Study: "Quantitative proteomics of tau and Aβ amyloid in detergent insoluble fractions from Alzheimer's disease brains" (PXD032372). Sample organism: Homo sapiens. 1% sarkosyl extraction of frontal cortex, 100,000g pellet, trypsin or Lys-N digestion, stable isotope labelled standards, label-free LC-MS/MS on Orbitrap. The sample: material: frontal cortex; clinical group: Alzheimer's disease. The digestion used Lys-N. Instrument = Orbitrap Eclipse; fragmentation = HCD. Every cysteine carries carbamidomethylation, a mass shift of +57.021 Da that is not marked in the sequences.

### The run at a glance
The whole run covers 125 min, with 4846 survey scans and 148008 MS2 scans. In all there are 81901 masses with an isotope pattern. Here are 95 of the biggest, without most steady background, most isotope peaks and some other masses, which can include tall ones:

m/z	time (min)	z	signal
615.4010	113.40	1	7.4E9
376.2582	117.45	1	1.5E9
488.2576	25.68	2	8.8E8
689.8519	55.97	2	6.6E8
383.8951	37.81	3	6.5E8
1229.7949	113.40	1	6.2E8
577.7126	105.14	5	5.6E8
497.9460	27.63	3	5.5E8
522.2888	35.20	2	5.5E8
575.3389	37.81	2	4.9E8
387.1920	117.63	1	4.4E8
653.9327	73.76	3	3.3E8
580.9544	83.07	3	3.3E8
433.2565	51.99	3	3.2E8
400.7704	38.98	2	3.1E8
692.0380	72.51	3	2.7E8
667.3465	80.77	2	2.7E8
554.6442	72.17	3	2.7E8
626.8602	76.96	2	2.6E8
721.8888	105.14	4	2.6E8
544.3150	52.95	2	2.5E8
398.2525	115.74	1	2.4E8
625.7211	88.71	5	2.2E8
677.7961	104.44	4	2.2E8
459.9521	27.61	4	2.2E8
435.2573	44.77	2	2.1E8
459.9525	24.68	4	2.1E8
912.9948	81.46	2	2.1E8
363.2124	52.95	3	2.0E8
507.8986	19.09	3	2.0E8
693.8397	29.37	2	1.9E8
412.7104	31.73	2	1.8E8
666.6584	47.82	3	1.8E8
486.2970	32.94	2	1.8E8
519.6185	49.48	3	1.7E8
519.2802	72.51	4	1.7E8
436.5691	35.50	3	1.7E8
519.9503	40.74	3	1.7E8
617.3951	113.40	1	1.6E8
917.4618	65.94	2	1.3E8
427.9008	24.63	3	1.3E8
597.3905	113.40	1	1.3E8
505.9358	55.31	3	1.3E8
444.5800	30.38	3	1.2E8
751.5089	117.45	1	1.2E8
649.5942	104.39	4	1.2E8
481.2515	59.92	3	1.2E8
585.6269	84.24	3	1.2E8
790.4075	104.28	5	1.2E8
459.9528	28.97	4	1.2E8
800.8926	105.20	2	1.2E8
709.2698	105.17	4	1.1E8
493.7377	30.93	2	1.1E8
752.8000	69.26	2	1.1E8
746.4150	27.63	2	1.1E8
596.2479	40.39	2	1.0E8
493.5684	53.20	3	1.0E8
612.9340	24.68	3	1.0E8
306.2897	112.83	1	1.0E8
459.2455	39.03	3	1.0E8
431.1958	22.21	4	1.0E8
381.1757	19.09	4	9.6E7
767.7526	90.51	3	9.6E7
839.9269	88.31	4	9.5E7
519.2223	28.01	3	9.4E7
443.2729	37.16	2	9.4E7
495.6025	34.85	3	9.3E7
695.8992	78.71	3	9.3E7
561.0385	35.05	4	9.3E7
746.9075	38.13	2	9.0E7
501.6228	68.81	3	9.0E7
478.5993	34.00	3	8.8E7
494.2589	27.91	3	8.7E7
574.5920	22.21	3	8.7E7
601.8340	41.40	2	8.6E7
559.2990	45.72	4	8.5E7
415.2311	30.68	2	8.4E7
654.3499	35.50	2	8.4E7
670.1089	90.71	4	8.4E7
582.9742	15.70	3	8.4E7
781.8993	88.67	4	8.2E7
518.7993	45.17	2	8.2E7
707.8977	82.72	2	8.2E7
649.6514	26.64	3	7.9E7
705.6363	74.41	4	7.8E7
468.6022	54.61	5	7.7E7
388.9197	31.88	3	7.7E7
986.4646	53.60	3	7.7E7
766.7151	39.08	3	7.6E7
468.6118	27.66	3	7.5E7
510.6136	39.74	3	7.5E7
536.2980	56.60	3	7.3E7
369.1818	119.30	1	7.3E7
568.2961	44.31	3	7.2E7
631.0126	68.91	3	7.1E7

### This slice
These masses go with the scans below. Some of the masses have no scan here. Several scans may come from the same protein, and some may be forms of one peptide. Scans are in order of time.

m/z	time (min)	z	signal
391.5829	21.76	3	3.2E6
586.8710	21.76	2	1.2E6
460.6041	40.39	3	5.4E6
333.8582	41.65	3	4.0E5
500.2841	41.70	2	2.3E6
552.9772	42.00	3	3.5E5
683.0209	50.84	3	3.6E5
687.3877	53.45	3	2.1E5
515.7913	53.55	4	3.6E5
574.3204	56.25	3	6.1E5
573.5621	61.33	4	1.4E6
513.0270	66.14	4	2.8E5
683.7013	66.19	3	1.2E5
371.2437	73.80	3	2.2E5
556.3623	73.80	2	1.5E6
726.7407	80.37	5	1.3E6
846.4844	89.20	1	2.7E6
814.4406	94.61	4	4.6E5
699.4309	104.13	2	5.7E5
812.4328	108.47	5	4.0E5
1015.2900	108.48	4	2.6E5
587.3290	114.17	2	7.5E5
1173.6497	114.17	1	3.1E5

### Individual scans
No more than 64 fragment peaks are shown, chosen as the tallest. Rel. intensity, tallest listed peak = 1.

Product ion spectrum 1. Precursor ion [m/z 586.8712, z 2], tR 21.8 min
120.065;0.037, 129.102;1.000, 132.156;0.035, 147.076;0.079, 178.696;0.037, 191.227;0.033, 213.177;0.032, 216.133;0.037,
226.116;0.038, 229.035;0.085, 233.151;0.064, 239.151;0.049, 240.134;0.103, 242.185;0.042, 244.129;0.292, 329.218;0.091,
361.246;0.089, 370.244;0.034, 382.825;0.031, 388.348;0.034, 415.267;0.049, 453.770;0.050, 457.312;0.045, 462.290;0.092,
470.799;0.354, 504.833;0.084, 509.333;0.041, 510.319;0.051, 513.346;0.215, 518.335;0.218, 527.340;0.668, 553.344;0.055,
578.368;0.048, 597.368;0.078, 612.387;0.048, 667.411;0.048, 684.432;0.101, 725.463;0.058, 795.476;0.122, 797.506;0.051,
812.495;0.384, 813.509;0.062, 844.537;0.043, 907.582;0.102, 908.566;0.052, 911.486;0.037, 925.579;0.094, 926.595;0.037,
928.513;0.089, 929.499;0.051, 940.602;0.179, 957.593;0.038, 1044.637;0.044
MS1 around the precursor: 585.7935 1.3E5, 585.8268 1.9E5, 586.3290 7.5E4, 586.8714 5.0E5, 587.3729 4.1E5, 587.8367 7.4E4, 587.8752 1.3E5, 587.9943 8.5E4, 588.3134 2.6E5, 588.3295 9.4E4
Candidates:
  KSIKNIQKIT (0.99)
Source protein: ATP synthase F(1) complex subunit gamma, mitochondrial (ATP5F1C, P36542)
Ions assigned:
ion	m/z
y1	120.07
b2	216.13
y2	233.15
int(IK)	242.19
b3	329.22
y3	361.25
int(IQK)	370.24
b4	457.31
b8-NH3²⁺	462.29
b8²⁺	470.80
b9-H2O²⁺	518.34
b9²⁺	527.34
b5-H2O	553.34
b6-NH3	667.41
b6	684.43
b7-NH3	795.48
b7	812.50
b8	940.60
y9	1044.64

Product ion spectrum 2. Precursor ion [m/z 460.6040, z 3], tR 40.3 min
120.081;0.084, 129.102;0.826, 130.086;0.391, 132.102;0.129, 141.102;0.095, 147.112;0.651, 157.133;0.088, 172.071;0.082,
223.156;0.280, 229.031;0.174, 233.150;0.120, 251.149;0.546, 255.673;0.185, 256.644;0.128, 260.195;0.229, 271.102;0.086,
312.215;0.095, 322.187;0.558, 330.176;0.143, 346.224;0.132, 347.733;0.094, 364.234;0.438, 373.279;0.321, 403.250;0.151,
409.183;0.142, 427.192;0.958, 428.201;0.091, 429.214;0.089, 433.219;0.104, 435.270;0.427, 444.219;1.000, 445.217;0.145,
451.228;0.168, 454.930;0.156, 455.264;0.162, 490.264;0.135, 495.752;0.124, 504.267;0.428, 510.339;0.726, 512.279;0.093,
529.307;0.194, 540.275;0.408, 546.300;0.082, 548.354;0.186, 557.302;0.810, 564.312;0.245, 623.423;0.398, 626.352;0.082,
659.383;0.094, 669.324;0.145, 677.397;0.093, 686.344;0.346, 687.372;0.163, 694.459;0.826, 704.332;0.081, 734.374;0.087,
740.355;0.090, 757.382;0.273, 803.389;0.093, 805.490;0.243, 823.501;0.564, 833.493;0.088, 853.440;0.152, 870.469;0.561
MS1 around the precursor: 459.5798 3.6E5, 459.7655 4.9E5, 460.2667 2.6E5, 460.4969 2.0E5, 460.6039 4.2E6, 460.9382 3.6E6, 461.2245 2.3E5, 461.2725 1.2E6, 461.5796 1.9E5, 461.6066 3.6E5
Candidates:
  KGSGNLEAIHIIK (0.99)
Source protein: T-complex protein 1 subunit beta (CCT2, P78371)
Ions assigned:
ion	m/z
y1-H2O	129.10
y1-NH3	130.09
y1	147.11
int(GN)	172.07
int(IH-CO)	223.16
int(IH)	251.15
y4²⁺	255.67
y2	260.20
y5²⁺	312.22
int(AIH)	322.19
b4	330.18
y6²⁺	347.73
int(IHI)	364.23
y3	373.28
y7-H2O²⁺	403.25
b5-NH3	427.19
int(AIHI)	435.27
b5	444.22
int(EAIH)	451.23
prec-NH3³⁺	454.93
prec-NH3³⁺+i	455.26
b10-NH3²⁺	495.75
b10²⁺	504.27
y4	510.34
a6	529.31
b6-NH3	540.28
b6	557.30
y5	623.42
y12²⁺	626.35
b7-NH3	669.32
b7	686.34
y6	694.46
b8-NH3	740.36
b8	757.38
y7-H2O	805.49
y7	823.50
b9-NH3	853.44
b9	870.47

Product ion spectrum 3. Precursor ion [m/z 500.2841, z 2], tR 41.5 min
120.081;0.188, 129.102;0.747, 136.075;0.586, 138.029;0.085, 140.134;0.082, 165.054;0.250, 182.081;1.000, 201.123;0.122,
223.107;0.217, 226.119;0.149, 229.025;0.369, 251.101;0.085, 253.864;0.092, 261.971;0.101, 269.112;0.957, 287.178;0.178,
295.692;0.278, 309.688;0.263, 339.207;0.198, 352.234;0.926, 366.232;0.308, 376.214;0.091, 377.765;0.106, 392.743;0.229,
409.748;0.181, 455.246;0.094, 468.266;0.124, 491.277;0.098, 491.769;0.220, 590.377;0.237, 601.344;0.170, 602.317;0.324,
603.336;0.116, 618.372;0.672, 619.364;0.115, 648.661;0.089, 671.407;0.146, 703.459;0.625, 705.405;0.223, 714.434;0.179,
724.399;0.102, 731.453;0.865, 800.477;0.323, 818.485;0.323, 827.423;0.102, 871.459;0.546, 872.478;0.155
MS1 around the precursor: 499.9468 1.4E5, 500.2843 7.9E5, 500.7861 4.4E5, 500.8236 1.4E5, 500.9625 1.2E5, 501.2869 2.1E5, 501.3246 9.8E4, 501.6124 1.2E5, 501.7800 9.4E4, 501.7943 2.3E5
Candidates:
  KFRSVISY (0.99)
Source protein: ATP synthase F(1) complex subunit gamma, mitochondrial (ATP5F1C, P36542)
Ions assigned:
ion	m/z
immonium F	120.08
immonium Y	136.08
y1	182.08
int(IS)	201.12
y2-H2O	251.10
y2	269.11
b5²⁺	309.69
b6²⁺	366.23
b7²⁺	409.75
prec-H2O²⁺	491.28
prec-NH3²⁺	491.77
a5	590.38
b5-NH3	601.34
b5	618.37
a6	703.46
b6-NH3	714.43
y6	724.40
b6	731.45
b7-H2O	800.48
b7	818.49
y7	871.46

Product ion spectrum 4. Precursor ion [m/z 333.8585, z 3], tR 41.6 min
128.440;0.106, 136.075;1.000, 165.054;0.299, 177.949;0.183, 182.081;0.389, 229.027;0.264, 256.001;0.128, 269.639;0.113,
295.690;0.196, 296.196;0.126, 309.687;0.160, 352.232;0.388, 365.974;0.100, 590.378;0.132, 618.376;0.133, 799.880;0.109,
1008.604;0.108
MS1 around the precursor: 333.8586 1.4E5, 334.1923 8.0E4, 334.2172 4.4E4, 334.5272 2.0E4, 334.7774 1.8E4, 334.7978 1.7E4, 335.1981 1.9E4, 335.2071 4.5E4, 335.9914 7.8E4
Same neutral mass as scan 3, in a different charge state and at about the same time. Recurring here: that scan's b5, b5²⁺ and y1.
Candidates:
  KFRSVISY (0.90)
Source protein: ATP synthase F(1) complex subunit gamma, mitochondrial (ATP5F1C, P36542)
Ions assigned:
ion	m/z
immonium Y	136.08
y1	182.08
b5²⁺	309.69
a5	590.38
b5	618.38

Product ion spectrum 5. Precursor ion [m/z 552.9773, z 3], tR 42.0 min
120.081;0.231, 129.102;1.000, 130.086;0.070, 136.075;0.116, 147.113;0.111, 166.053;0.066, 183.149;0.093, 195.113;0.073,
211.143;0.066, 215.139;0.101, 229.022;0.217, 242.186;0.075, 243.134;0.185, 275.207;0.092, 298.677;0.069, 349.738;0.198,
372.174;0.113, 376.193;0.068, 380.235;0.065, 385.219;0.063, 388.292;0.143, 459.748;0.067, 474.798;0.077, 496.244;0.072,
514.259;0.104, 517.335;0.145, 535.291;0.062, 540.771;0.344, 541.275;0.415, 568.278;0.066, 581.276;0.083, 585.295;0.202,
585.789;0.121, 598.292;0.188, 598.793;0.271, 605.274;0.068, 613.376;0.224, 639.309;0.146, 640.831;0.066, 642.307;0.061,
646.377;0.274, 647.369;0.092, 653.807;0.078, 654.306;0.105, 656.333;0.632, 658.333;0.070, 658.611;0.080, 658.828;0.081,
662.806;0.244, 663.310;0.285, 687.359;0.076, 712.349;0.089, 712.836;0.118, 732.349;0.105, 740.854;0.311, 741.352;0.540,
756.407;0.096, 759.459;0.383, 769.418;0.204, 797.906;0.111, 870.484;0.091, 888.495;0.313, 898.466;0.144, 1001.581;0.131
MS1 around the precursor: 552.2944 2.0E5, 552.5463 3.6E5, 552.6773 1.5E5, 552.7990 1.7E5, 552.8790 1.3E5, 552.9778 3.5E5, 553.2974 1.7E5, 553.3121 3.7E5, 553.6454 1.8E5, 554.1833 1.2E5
Candidates:
  KQQEAALELEELKK (0.99)
Source protein: Caldesmon (CALD1, Q05682)
Ions assigned:
ion	m/z
b2-H2O²⁺	120.08
y1-H2O	129.10
y1-NH3	130.09
y1	147.11
y2	275.21
int(ELE)	372.17
y6²⁺	380.24
b3	385.22
y3	388.29
b4-H2O	496.24
b4	514.26
y4	517.34
b5-NH3	568.28
b5	585.30
b6-NH3	639.31
y5	646.38
b6	656.33
y13-NH3²⁺	756.41
y6	759.46
b7	769.42
y7-H2O	870.48
y7	888.50
b8	898.47
y8	1001.58

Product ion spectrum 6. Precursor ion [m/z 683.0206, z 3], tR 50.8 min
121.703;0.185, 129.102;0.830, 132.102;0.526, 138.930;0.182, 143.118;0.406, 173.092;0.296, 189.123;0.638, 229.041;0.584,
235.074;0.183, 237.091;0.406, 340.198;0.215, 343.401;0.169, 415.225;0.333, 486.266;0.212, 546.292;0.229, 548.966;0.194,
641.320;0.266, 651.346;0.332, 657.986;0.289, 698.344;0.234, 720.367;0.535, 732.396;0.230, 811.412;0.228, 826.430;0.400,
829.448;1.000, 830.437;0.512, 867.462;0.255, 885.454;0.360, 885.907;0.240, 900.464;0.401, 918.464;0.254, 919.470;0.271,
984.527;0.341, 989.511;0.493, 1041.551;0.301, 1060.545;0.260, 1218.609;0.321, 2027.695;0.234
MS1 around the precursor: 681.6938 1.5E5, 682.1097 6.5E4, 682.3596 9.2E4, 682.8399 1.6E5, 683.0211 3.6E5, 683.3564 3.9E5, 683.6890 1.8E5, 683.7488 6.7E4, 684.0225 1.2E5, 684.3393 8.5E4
Candidates:
  KGNVFSSPTAAGTPNKETAGL (0.90)
Source protein: Caldesmon (CALD1, Q05682)
Ions assigned:
ion	m/z
y1	132.10
int(TA)	173.09
y2	189.12
int(PNK)	340.20
y8²⁺	415.23
b7	720.37
y7	732.40
y8	829.45
b18-H2O²⁺	885.45
b9-H2O	900.46
b9	918.46
b9+i	919.47
b10	989.51
b11	1060.55
b13	1218.61

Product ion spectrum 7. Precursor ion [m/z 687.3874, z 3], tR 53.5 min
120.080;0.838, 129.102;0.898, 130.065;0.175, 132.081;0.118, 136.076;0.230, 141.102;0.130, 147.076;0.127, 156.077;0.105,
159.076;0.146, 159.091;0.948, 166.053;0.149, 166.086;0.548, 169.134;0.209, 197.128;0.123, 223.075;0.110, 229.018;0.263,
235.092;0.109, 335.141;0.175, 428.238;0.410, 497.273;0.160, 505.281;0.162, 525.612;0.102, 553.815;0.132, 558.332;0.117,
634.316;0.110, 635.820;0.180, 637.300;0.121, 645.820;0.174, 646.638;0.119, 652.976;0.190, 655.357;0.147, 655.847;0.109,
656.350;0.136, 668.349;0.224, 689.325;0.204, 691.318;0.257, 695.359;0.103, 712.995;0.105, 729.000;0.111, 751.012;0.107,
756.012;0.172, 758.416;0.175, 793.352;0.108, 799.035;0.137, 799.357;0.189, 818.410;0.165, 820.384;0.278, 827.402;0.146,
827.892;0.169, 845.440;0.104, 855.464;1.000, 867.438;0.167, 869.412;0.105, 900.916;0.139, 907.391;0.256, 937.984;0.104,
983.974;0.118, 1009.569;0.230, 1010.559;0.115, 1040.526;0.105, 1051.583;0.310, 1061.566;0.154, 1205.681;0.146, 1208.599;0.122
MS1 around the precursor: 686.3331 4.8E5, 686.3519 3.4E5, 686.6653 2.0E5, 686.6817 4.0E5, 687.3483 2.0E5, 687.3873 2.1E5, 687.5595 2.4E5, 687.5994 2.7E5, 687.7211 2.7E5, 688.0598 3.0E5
Candidates:
  KPTKPAASDLPVPAEGVRNI (0.90)
Source protein: Caldesmon (CALD1, Q05682)
Ions assigned:
ion	m/z
y8²⁺	428.24
b10²⁺	505.28
b11²⁺	553.82
y5	558.33
y7	758.42
y8	855.46
b10	1009.57
y10	1051.58
b12	1205.68

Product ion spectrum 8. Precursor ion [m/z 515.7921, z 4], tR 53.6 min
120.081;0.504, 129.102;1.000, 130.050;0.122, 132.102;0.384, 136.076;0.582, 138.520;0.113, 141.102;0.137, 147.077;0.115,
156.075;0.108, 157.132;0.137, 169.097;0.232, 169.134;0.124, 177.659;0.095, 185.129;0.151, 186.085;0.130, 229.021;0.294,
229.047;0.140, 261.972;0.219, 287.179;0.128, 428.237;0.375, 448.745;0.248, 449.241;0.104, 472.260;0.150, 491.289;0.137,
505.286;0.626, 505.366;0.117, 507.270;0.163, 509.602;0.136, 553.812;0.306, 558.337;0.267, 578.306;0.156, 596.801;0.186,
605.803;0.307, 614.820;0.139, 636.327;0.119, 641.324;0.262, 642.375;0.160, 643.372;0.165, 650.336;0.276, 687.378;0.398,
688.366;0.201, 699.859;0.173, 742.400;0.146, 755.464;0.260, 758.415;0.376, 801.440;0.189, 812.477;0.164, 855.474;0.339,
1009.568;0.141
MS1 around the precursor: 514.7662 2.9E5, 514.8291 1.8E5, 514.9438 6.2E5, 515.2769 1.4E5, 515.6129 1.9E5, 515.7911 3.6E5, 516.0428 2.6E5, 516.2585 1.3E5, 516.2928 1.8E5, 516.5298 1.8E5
The same neutral mass as scan 7, at another charge and at about the same time. The peaks in common include scan 7's b10, b10²⁺, b11²⁺, y5, y7, y8 and y8²⁺.
Candidates:
  KPTKPAASDLPVPAEGVRNI (0.90)
Source protein: Caldesmon (CALD1, Q05682)
Ions assigned:
ion	m/z
y1	132.10
y8²⁺	428.24
b9²⁺	448.75
b10²⁺	505.29
b11²⁺	553.81
y5	558.34
y6	687.38
y7	758.42
y8	855.47
b10	1009.57

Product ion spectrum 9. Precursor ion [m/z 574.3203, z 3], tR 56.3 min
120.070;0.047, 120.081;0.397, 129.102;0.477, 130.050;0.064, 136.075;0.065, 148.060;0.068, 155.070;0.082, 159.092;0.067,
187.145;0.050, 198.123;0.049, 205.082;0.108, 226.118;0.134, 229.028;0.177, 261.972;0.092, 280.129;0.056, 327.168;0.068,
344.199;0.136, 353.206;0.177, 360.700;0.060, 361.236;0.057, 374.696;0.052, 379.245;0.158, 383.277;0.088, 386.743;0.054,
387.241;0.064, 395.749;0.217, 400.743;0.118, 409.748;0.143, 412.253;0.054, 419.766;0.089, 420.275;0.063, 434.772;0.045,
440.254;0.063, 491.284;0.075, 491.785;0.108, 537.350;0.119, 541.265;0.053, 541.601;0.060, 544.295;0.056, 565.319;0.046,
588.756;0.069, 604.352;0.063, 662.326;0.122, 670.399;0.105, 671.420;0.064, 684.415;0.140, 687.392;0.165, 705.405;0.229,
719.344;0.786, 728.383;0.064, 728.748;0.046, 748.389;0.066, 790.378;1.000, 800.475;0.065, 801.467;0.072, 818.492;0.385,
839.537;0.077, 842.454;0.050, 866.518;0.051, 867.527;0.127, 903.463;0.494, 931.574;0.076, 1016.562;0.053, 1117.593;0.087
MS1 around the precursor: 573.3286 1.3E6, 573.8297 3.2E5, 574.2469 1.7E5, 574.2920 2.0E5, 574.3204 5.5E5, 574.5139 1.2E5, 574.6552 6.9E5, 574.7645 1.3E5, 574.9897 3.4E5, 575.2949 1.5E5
Candidates:
  KIHPQTIIAGWREAT (0.99)
Source protein: T-complex protein 1 subunit beta (CCT2, P78371)
Ions assigned:
ion	m/z
immonium W	159.09
int(PQ-CO)	198.12
int(PQ)	226.12
int(PQT)	327.17
b6-H2O²⁺	344.20
b6²⁺	353.21
b3-H2O	361.24
b3	379.25
b7-H2O²⁺	400.74
b7²⁺	409.75
b5	604.35
y5	662.33
b6-H2O	687.39
b6	705.41
y6	719.34
y7	790.38
b7-H2O	800.48
b7-NH3	801.47
b7	818.49
y8	903.46
b8	931.57
y9	1016.56
y10	1117.59

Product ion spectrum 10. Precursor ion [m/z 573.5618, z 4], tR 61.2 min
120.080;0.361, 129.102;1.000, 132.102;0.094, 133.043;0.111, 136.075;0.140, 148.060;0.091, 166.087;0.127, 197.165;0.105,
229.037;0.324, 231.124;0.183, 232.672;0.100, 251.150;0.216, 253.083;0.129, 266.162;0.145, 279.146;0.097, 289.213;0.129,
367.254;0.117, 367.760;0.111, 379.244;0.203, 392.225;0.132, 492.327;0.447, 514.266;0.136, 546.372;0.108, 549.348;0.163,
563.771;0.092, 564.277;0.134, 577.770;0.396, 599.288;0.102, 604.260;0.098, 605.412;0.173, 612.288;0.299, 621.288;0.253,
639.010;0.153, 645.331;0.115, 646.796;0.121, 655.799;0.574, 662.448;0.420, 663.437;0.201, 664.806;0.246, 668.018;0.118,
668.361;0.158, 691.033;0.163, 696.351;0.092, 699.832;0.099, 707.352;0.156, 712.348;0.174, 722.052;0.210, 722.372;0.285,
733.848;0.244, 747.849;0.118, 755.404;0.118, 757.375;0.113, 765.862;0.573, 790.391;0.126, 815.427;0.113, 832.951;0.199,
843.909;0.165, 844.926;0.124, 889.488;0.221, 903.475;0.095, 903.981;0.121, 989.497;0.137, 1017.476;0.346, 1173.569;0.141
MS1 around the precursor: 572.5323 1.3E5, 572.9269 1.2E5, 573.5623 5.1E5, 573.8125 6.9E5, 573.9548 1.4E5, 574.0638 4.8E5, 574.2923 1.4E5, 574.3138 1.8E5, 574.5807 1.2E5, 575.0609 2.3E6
Candidates:
  KHLLIGVSSDRGLCGAIHSSIA (0.99)
Source protein: ATP synthase F(1) complex subunit gamma, mitochondrial (ATP5F1C, P36542)
Ions assigned:
ion	m/z
immonium C(cam)	133.04
b2	266.16
b3	379.24
b4	492.33
y5	514.27
b5	605.41
b18³⁺	639.01
b6	662.45
b19³⁺	668.02
y8	755.40
y15²⁺	765.86
b16²⁺	832.95
y17²⁺	843.91
b17²⁺	889.49

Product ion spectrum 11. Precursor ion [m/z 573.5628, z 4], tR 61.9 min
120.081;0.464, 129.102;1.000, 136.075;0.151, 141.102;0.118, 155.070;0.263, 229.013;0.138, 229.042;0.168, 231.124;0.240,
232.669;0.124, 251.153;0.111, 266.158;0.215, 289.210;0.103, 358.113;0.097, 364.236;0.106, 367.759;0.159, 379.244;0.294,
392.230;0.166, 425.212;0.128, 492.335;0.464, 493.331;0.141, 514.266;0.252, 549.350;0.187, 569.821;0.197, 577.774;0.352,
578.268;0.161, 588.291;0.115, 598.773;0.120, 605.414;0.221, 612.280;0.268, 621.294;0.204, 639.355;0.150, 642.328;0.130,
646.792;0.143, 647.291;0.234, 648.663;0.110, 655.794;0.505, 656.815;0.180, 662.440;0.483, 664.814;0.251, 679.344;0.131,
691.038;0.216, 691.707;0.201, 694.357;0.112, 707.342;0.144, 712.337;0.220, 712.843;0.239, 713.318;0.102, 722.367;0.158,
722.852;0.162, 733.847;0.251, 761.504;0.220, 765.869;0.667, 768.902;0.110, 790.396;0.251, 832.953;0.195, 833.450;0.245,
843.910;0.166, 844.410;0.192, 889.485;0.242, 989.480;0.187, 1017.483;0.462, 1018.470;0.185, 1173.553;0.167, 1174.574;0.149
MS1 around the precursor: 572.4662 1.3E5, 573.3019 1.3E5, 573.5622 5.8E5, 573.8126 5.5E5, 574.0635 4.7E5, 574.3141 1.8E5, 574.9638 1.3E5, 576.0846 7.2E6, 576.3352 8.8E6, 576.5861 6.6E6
The same precursor as scan 10. Recurring here: that scan's b4, b5, b6, b16²⁺, b17²⁺, y5, y15²⁺ and y17²⁺.
Candidates:
  KHLLIGVSSDRGLCGAIHSSIA (0.90)
Source protein: ATP synthase F(1) complex subunit gamma, mitochondrial (ATP5F1C, P36542)
Ions assigned:
ion	m/z
b2	266.16
int(HLL)	364.24
b3	379.24
int(IHSS)	425.21
b4	492.34
y5	514.27
b5	605.41
b6	662.44
y14²⁺	722.37
b7	761.50
y15²⁺	765.87
b16²⁺	832.95
b16²⁺+i	833.45
y17²⁺	843.91
y17²⁺+i	844.41
b17²⁺	889.49

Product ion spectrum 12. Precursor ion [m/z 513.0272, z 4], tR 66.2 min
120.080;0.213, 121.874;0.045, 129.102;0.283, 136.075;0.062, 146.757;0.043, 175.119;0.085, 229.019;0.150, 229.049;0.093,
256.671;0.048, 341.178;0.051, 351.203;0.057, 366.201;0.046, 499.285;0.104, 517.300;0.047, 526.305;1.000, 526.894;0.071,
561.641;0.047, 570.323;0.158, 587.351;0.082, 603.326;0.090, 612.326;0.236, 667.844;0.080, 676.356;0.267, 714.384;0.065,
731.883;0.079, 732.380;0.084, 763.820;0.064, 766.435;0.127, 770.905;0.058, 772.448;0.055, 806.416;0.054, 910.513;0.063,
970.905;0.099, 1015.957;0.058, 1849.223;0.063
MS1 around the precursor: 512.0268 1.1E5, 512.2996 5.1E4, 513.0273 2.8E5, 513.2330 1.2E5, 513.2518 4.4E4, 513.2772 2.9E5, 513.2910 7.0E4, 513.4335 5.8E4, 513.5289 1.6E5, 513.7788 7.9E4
Candidates:
  KIAEGAQQGDPLSRYIFR (0.90)
Source protein: N-acetyl-D-glucosamine kinase (NAGK, Q9UJ70)
Ions assigned:
ion	m/z
immonium F	120.08
immonium Y	136.08
y1	175.12
b7-NH3²⁺	341.18
y8³⁺	351.20
b5	499.29
y8-H2O²⁺	517.30
y8²⁺	526.31
b6	570.32
y10-H2O²⁺	603.33
y10²⁺	612.33
y11-NH3²⁺	667.84
y11²⁺	676.36
y12-NH3²⁺	731.88
y12-NH3²⁺+i	732.38

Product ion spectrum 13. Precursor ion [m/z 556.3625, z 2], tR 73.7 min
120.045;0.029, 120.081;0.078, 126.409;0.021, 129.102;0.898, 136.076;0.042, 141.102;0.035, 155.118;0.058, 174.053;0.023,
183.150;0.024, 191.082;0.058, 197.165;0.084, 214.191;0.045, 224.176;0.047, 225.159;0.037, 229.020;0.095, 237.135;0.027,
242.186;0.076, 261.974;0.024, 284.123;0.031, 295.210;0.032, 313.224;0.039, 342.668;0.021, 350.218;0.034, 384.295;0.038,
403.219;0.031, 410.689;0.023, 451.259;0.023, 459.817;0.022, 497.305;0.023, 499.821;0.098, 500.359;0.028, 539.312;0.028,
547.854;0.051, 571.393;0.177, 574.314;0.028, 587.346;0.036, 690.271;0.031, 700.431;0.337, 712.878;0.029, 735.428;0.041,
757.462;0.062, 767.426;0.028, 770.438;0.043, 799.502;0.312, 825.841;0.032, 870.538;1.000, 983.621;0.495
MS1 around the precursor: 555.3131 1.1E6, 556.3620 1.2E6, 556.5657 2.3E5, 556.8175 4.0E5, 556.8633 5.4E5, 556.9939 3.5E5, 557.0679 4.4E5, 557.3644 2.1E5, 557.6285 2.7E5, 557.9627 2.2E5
Candidates:
  KLAVEAVLRL (0.99)
Source protein: T-complex protein 1 subunit beta (CCT2, P78371)
Ions assigned:
ion	m/z
a2	214.19
b2-H2O	224.18
b2-NH3	225.16
b2	242.19
b3-H2O	295.21
b3	313.22
y4	500.36
prec-NH3²⁺	547.85
y5	571.39
y6	700.43
y7	799.50
y8	870.54
y9	983.62

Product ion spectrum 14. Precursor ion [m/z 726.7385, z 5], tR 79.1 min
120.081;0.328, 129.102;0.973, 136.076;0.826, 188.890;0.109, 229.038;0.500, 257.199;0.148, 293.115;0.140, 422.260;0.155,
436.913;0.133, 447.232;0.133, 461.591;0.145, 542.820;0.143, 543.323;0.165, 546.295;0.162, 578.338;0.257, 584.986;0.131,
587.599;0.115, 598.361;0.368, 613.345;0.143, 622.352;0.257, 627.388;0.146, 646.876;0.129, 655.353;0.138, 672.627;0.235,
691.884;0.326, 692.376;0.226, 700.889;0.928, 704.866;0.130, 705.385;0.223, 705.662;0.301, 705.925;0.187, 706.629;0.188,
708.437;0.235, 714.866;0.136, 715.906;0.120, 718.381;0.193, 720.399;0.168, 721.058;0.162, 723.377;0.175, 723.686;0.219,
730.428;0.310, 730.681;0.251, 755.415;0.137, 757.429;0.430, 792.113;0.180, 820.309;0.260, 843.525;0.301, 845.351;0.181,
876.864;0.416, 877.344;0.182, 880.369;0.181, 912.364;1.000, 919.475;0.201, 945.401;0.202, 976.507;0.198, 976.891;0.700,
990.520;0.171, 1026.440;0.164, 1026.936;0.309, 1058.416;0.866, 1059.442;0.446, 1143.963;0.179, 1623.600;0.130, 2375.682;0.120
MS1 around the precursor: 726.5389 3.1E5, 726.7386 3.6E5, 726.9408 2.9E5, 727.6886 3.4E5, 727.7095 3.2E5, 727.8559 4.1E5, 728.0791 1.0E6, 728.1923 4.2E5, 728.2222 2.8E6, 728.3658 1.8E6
Candidates: no peptide assigned

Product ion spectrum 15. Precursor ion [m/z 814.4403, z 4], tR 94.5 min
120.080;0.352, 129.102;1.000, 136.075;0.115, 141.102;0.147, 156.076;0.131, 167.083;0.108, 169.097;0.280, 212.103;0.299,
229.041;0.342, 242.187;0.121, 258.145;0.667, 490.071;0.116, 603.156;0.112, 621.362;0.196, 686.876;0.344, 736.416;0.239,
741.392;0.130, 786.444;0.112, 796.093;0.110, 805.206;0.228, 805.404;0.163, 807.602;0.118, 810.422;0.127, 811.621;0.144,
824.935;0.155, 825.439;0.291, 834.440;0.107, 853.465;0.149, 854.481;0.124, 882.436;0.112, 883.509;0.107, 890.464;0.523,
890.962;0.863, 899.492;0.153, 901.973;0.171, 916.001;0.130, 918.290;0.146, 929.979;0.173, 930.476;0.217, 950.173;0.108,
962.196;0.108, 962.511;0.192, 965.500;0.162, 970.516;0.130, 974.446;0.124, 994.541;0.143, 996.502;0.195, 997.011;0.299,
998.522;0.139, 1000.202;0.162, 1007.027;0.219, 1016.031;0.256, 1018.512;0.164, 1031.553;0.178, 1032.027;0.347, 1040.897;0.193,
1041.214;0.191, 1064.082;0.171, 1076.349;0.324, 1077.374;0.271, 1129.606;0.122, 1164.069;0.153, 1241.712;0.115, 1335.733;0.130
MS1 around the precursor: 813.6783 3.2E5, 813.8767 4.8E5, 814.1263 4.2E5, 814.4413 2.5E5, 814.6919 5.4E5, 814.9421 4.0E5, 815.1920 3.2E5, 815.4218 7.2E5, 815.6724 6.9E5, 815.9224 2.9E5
Candidates:
  KILLSSGRDASLMVTNDGATILKNIGVDNPAA (0.90)
Source protein: T-complex protein 1 subunit beta (CCT2, P78371)
Ions assigned:
ion	m/z
b2	242.19
y3	258.15
b12²⁺	621.36
b13²⁺	686.88
b14²⁺	736.42
b18²⁺	929.98
b18²⁺+i	930.48
b19²⁺	965.50
y10	998.52
b20-H2O²⁺	1007.03
b20²⁺	1016.03
b12	1241.71

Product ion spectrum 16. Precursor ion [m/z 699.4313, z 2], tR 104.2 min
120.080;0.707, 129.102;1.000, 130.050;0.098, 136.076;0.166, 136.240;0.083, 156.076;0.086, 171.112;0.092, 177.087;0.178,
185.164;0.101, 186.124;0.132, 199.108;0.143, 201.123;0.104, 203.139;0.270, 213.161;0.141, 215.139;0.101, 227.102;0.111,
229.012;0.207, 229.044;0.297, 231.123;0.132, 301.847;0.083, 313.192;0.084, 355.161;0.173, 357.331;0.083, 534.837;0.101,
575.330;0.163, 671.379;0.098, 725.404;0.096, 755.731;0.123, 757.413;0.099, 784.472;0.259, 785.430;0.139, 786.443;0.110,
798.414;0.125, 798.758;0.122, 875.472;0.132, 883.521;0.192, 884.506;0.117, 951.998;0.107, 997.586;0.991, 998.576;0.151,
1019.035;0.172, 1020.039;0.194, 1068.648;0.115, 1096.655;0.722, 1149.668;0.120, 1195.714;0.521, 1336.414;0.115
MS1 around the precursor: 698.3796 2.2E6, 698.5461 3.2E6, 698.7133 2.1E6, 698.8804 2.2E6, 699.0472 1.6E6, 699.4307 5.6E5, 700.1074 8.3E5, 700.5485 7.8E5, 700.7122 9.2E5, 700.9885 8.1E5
Candidates: no peptide assigned

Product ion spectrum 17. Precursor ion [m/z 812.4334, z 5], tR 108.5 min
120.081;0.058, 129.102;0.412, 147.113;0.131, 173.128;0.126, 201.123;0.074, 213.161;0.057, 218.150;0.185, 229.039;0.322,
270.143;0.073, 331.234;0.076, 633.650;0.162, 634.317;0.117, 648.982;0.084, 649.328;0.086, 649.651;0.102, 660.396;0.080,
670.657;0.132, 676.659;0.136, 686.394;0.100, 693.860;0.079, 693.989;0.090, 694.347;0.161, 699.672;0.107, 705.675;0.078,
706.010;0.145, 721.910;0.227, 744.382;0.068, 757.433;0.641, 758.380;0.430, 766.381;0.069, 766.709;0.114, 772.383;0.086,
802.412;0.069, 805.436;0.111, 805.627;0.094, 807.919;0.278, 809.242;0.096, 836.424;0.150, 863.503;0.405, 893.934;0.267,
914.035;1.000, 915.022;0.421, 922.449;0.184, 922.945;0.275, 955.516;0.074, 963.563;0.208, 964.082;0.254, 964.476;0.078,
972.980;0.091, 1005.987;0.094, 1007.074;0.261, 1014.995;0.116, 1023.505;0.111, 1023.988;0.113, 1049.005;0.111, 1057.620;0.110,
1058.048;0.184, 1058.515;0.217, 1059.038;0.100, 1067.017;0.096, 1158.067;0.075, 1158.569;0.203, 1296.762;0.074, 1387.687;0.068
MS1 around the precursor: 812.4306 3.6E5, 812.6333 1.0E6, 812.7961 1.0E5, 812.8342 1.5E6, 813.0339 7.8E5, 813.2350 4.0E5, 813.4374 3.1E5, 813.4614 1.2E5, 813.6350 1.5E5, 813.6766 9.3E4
Candidates:
  KVLVDMSRVQDDEVGDGTTSVTVLAAELLREAESLIAK (0.90)
Source protein: T-complex protein 1 subunit beta (CCT2, P78371)
Ions assigned:
ion	m/z
y1-H2O	129.10
y1	147.11
y2-NH3	201.12
int(VL)	213.16
y2	218.15
y3	331.23
b18³⁺	648.98
y6	660.40
b6	686.39
b12²⁺	693.86
y13²⁺	721.91
y35⁵⁺	744.38
y14²⁺	757.43
b13²⁺	758.38
b14²⁺	807.92
b15²⁺	836.42
y16²⁺	863.50
b16²⁺	893.93
y17²⁺	914.04
b17²⁺	922.45
b17²⁺+i	922.95
y18²⁺	963.56
b18-NH3²⁺	964.48
b18²⁺	972.98
y19²⁺	1007.07
b19-NH3²⁺	1015.00
b19²⁺	1023.51
y20²⁺	1057.62
b20-NH3²⁺	1058.52
b20²⁺	1067.02
b22-H2O²⁺	1158.07
b22-NH3²⁺	1158.57

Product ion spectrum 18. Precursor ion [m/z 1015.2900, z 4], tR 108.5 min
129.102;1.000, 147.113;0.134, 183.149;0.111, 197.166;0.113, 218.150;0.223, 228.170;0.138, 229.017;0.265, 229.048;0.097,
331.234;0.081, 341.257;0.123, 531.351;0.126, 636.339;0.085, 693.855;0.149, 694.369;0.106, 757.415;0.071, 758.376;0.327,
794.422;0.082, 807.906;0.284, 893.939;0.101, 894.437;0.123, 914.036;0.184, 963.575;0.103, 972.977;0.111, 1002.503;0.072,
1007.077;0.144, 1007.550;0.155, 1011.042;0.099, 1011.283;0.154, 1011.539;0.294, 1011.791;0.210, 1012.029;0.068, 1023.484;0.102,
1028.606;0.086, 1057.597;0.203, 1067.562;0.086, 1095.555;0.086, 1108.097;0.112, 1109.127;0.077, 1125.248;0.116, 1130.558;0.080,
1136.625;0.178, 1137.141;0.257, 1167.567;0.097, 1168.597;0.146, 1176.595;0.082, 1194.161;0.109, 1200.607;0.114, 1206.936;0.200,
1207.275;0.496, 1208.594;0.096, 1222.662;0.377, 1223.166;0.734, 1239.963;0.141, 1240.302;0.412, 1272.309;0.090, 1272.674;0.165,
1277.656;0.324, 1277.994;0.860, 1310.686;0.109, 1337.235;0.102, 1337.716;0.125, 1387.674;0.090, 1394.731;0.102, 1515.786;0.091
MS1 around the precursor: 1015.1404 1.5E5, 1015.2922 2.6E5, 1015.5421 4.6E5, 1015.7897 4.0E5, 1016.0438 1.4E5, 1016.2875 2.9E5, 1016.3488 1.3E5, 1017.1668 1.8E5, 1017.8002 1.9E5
The same neutral mass as scan 17, at another charge and at about the same time. The peaks in common include that scan's b19²⁺, y1, y2, y3, y17²⁺, y18²⁺, y19²⁺ and y20²⁺.
Candidates:
  KVLVDMSRVQDDEVGDGTTSVTVLAAELLREAESLIAK (0.99)
Source protein: T-complex protein 1 subunit beta (CCT2, P78371)
Ions assigned:
ion	m/z
y1-H2O	129.10
y1	147.11
y2	218.15
b2	228.17
y3	331.23
b3	341.26
y5	531.35
b11²⁺	636.34
b12²⁺	693.86
b13²⁺	758.38
b14²⁺	807.91
b16²⁺	893.94
b16²⁺+i	894.44
y17²⁺	914.04
y18²⁺	963.58
b18²⁺	972.98
y19²⁺	1007.08
prec-NH3⁴⁺	1011.04
b19²⁺	1023.48
b9	1028.61
y20²⁺	1057.60
y22²⁺	1136.63
y33³⁺	1168.60
b33³⁺	1176.60
y23²⁺	1194.16
y34³⁺	1206.94
y34³⁺+i	1207.28
y24²⁺	1222.66
y24²⁺+i	1223.17
y35³⁺	1239.96
y35³⁺+i	1240.30
y36³⁺	1277.66
y36³⁺+i	1277.99
y37³⁺	1310.69
y29²⁺	1515.79

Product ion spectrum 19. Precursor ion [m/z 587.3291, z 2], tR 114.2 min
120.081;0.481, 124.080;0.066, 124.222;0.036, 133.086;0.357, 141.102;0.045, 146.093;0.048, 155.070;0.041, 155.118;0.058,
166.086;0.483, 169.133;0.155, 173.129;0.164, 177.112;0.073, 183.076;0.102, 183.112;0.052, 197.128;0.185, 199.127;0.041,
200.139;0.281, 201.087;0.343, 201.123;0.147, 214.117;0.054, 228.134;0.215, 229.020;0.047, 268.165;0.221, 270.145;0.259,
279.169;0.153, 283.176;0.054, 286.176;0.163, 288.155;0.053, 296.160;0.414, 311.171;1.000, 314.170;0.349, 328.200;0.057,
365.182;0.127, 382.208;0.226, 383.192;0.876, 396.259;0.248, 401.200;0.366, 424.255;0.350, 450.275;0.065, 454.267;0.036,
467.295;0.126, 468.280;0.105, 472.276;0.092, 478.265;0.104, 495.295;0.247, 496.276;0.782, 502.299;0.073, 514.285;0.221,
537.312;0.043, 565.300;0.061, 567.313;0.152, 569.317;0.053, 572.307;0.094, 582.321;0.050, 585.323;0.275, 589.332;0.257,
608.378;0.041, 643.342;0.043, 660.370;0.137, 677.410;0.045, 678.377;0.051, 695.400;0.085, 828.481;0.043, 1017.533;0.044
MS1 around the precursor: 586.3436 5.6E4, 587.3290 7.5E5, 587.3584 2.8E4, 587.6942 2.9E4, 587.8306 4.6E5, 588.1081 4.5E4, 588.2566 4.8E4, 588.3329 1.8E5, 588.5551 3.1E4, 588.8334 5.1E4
Candidates:
  [Acetyl]-ASLSLAPVNIF (0.99)
Source protein: T-complex protein 1 subunit beta (CCT2, P78371)
Ions assigned:
ion	m/z
immonium F	120.08
y1	166.09
int(PV-CO)	169.13
int(SL-CO)	173.13
b2-H2O	183.08
int(SL-H2O)	183.11
int(PV)	197.13
int(NI-CO)	200.14
b2	201.09
int(SL)	201.12
int(VN)	214.12
int(NI)	228.13
int(APV)	268.17
int(SLS-H2O)	270.15
y2	279.17
a3	286.18
int(SLS)	288.16
b3-H2O	296.16
int(PVN)	311.17
b3	314.17
int(APVN)	382.21
b4-H2O	383.19
b4	401.20
int(PVNI)	424.26
b5-H2O	496.28
b5	514.29
b6-H2O	567.31
y5-NH3	572.31
b6	585.32
y5	589.33
y6-NH3	643.34
y6	660.37

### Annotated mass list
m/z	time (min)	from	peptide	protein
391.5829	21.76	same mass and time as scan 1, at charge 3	KSIKNIQKIT	ATP5F1C
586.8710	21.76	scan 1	KSIKNIQKIT	ATP5F1C
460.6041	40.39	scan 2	KGSGNLEAIHIIK	CCT2
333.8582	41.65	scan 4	KFRSVISY	ATP5F1C
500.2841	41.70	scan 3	KFRSVISY	ATP5F1C
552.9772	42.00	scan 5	KQQEAALELEELKK	CALD1
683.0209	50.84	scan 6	KGNVFSSPTAAGTPNKETAGL	CALD1
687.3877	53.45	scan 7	KPTKPAASDLPVPAEGVRNI	CALD1
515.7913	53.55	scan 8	KPTKPAASDLPVPAEGVRNI	CALD1
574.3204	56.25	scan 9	KIHPQTIIAGWREAT	CCT2
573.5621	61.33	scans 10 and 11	KHLLIGVSSDRGLCGAIHSSIA	ATP5F1C
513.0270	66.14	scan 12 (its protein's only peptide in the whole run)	KIAEGAQQGDPLSRYIFR	NAGK (rests on one peptide)
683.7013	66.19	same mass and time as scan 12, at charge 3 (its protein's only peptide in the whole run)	KIAEGAQQGDPLSRYIFR	NAGK (rests on one peptide)
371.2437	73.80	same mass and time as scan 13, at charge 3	KLAVEAVLRL	CCT2
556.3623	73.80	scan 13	KLAVEAVLRL	CCT2
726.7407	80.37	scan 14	not assigned	-
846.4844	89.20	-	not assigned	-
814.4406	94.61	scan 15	KILLSSGRDASLMVTNDGATILKNIGVDNPAA	CCT2
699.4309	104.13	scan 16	not assigned	-
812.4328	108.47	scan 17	KVLVDMSRVQDDEVGDGTTSVTVLAAELLREAESLIAK	CCT2
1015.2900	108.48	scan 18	KVLVDMSRVQDDEVGDGTTSVTVLAAELLREAESLIAK	CCT2
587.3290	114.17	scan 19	[Acetyl]-ASLSLAPVNIF	CCT2
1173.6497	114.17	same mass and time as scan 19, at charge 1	[Acetyl]-ASLSLAPVNIF	CCT2

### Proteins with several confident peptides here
- Scans 1, 3, 4, 10 and 11: 3 peptides of ATP synthase F(1) complex subunit gamma, mitochondrial (ATP5F1C, P36542). These scans cover residues 36-45, 90-111 and 189-196 of its 298 residues.
- Scans 2, 9, 13, 15, 17, 18 and 19: 6 peptides of T-complex protein 1 subunit beta (CCT2, P78371). These scans cover residues 2-12, 50-134 and 181-203 of its 535 residues.
- Scans 5, 6, 7 and 8: 3 peptides of Caldesmon (CALD1, Q05682). These scans cover residues 557-570, 693-712 and 718-738 of its 793 residues.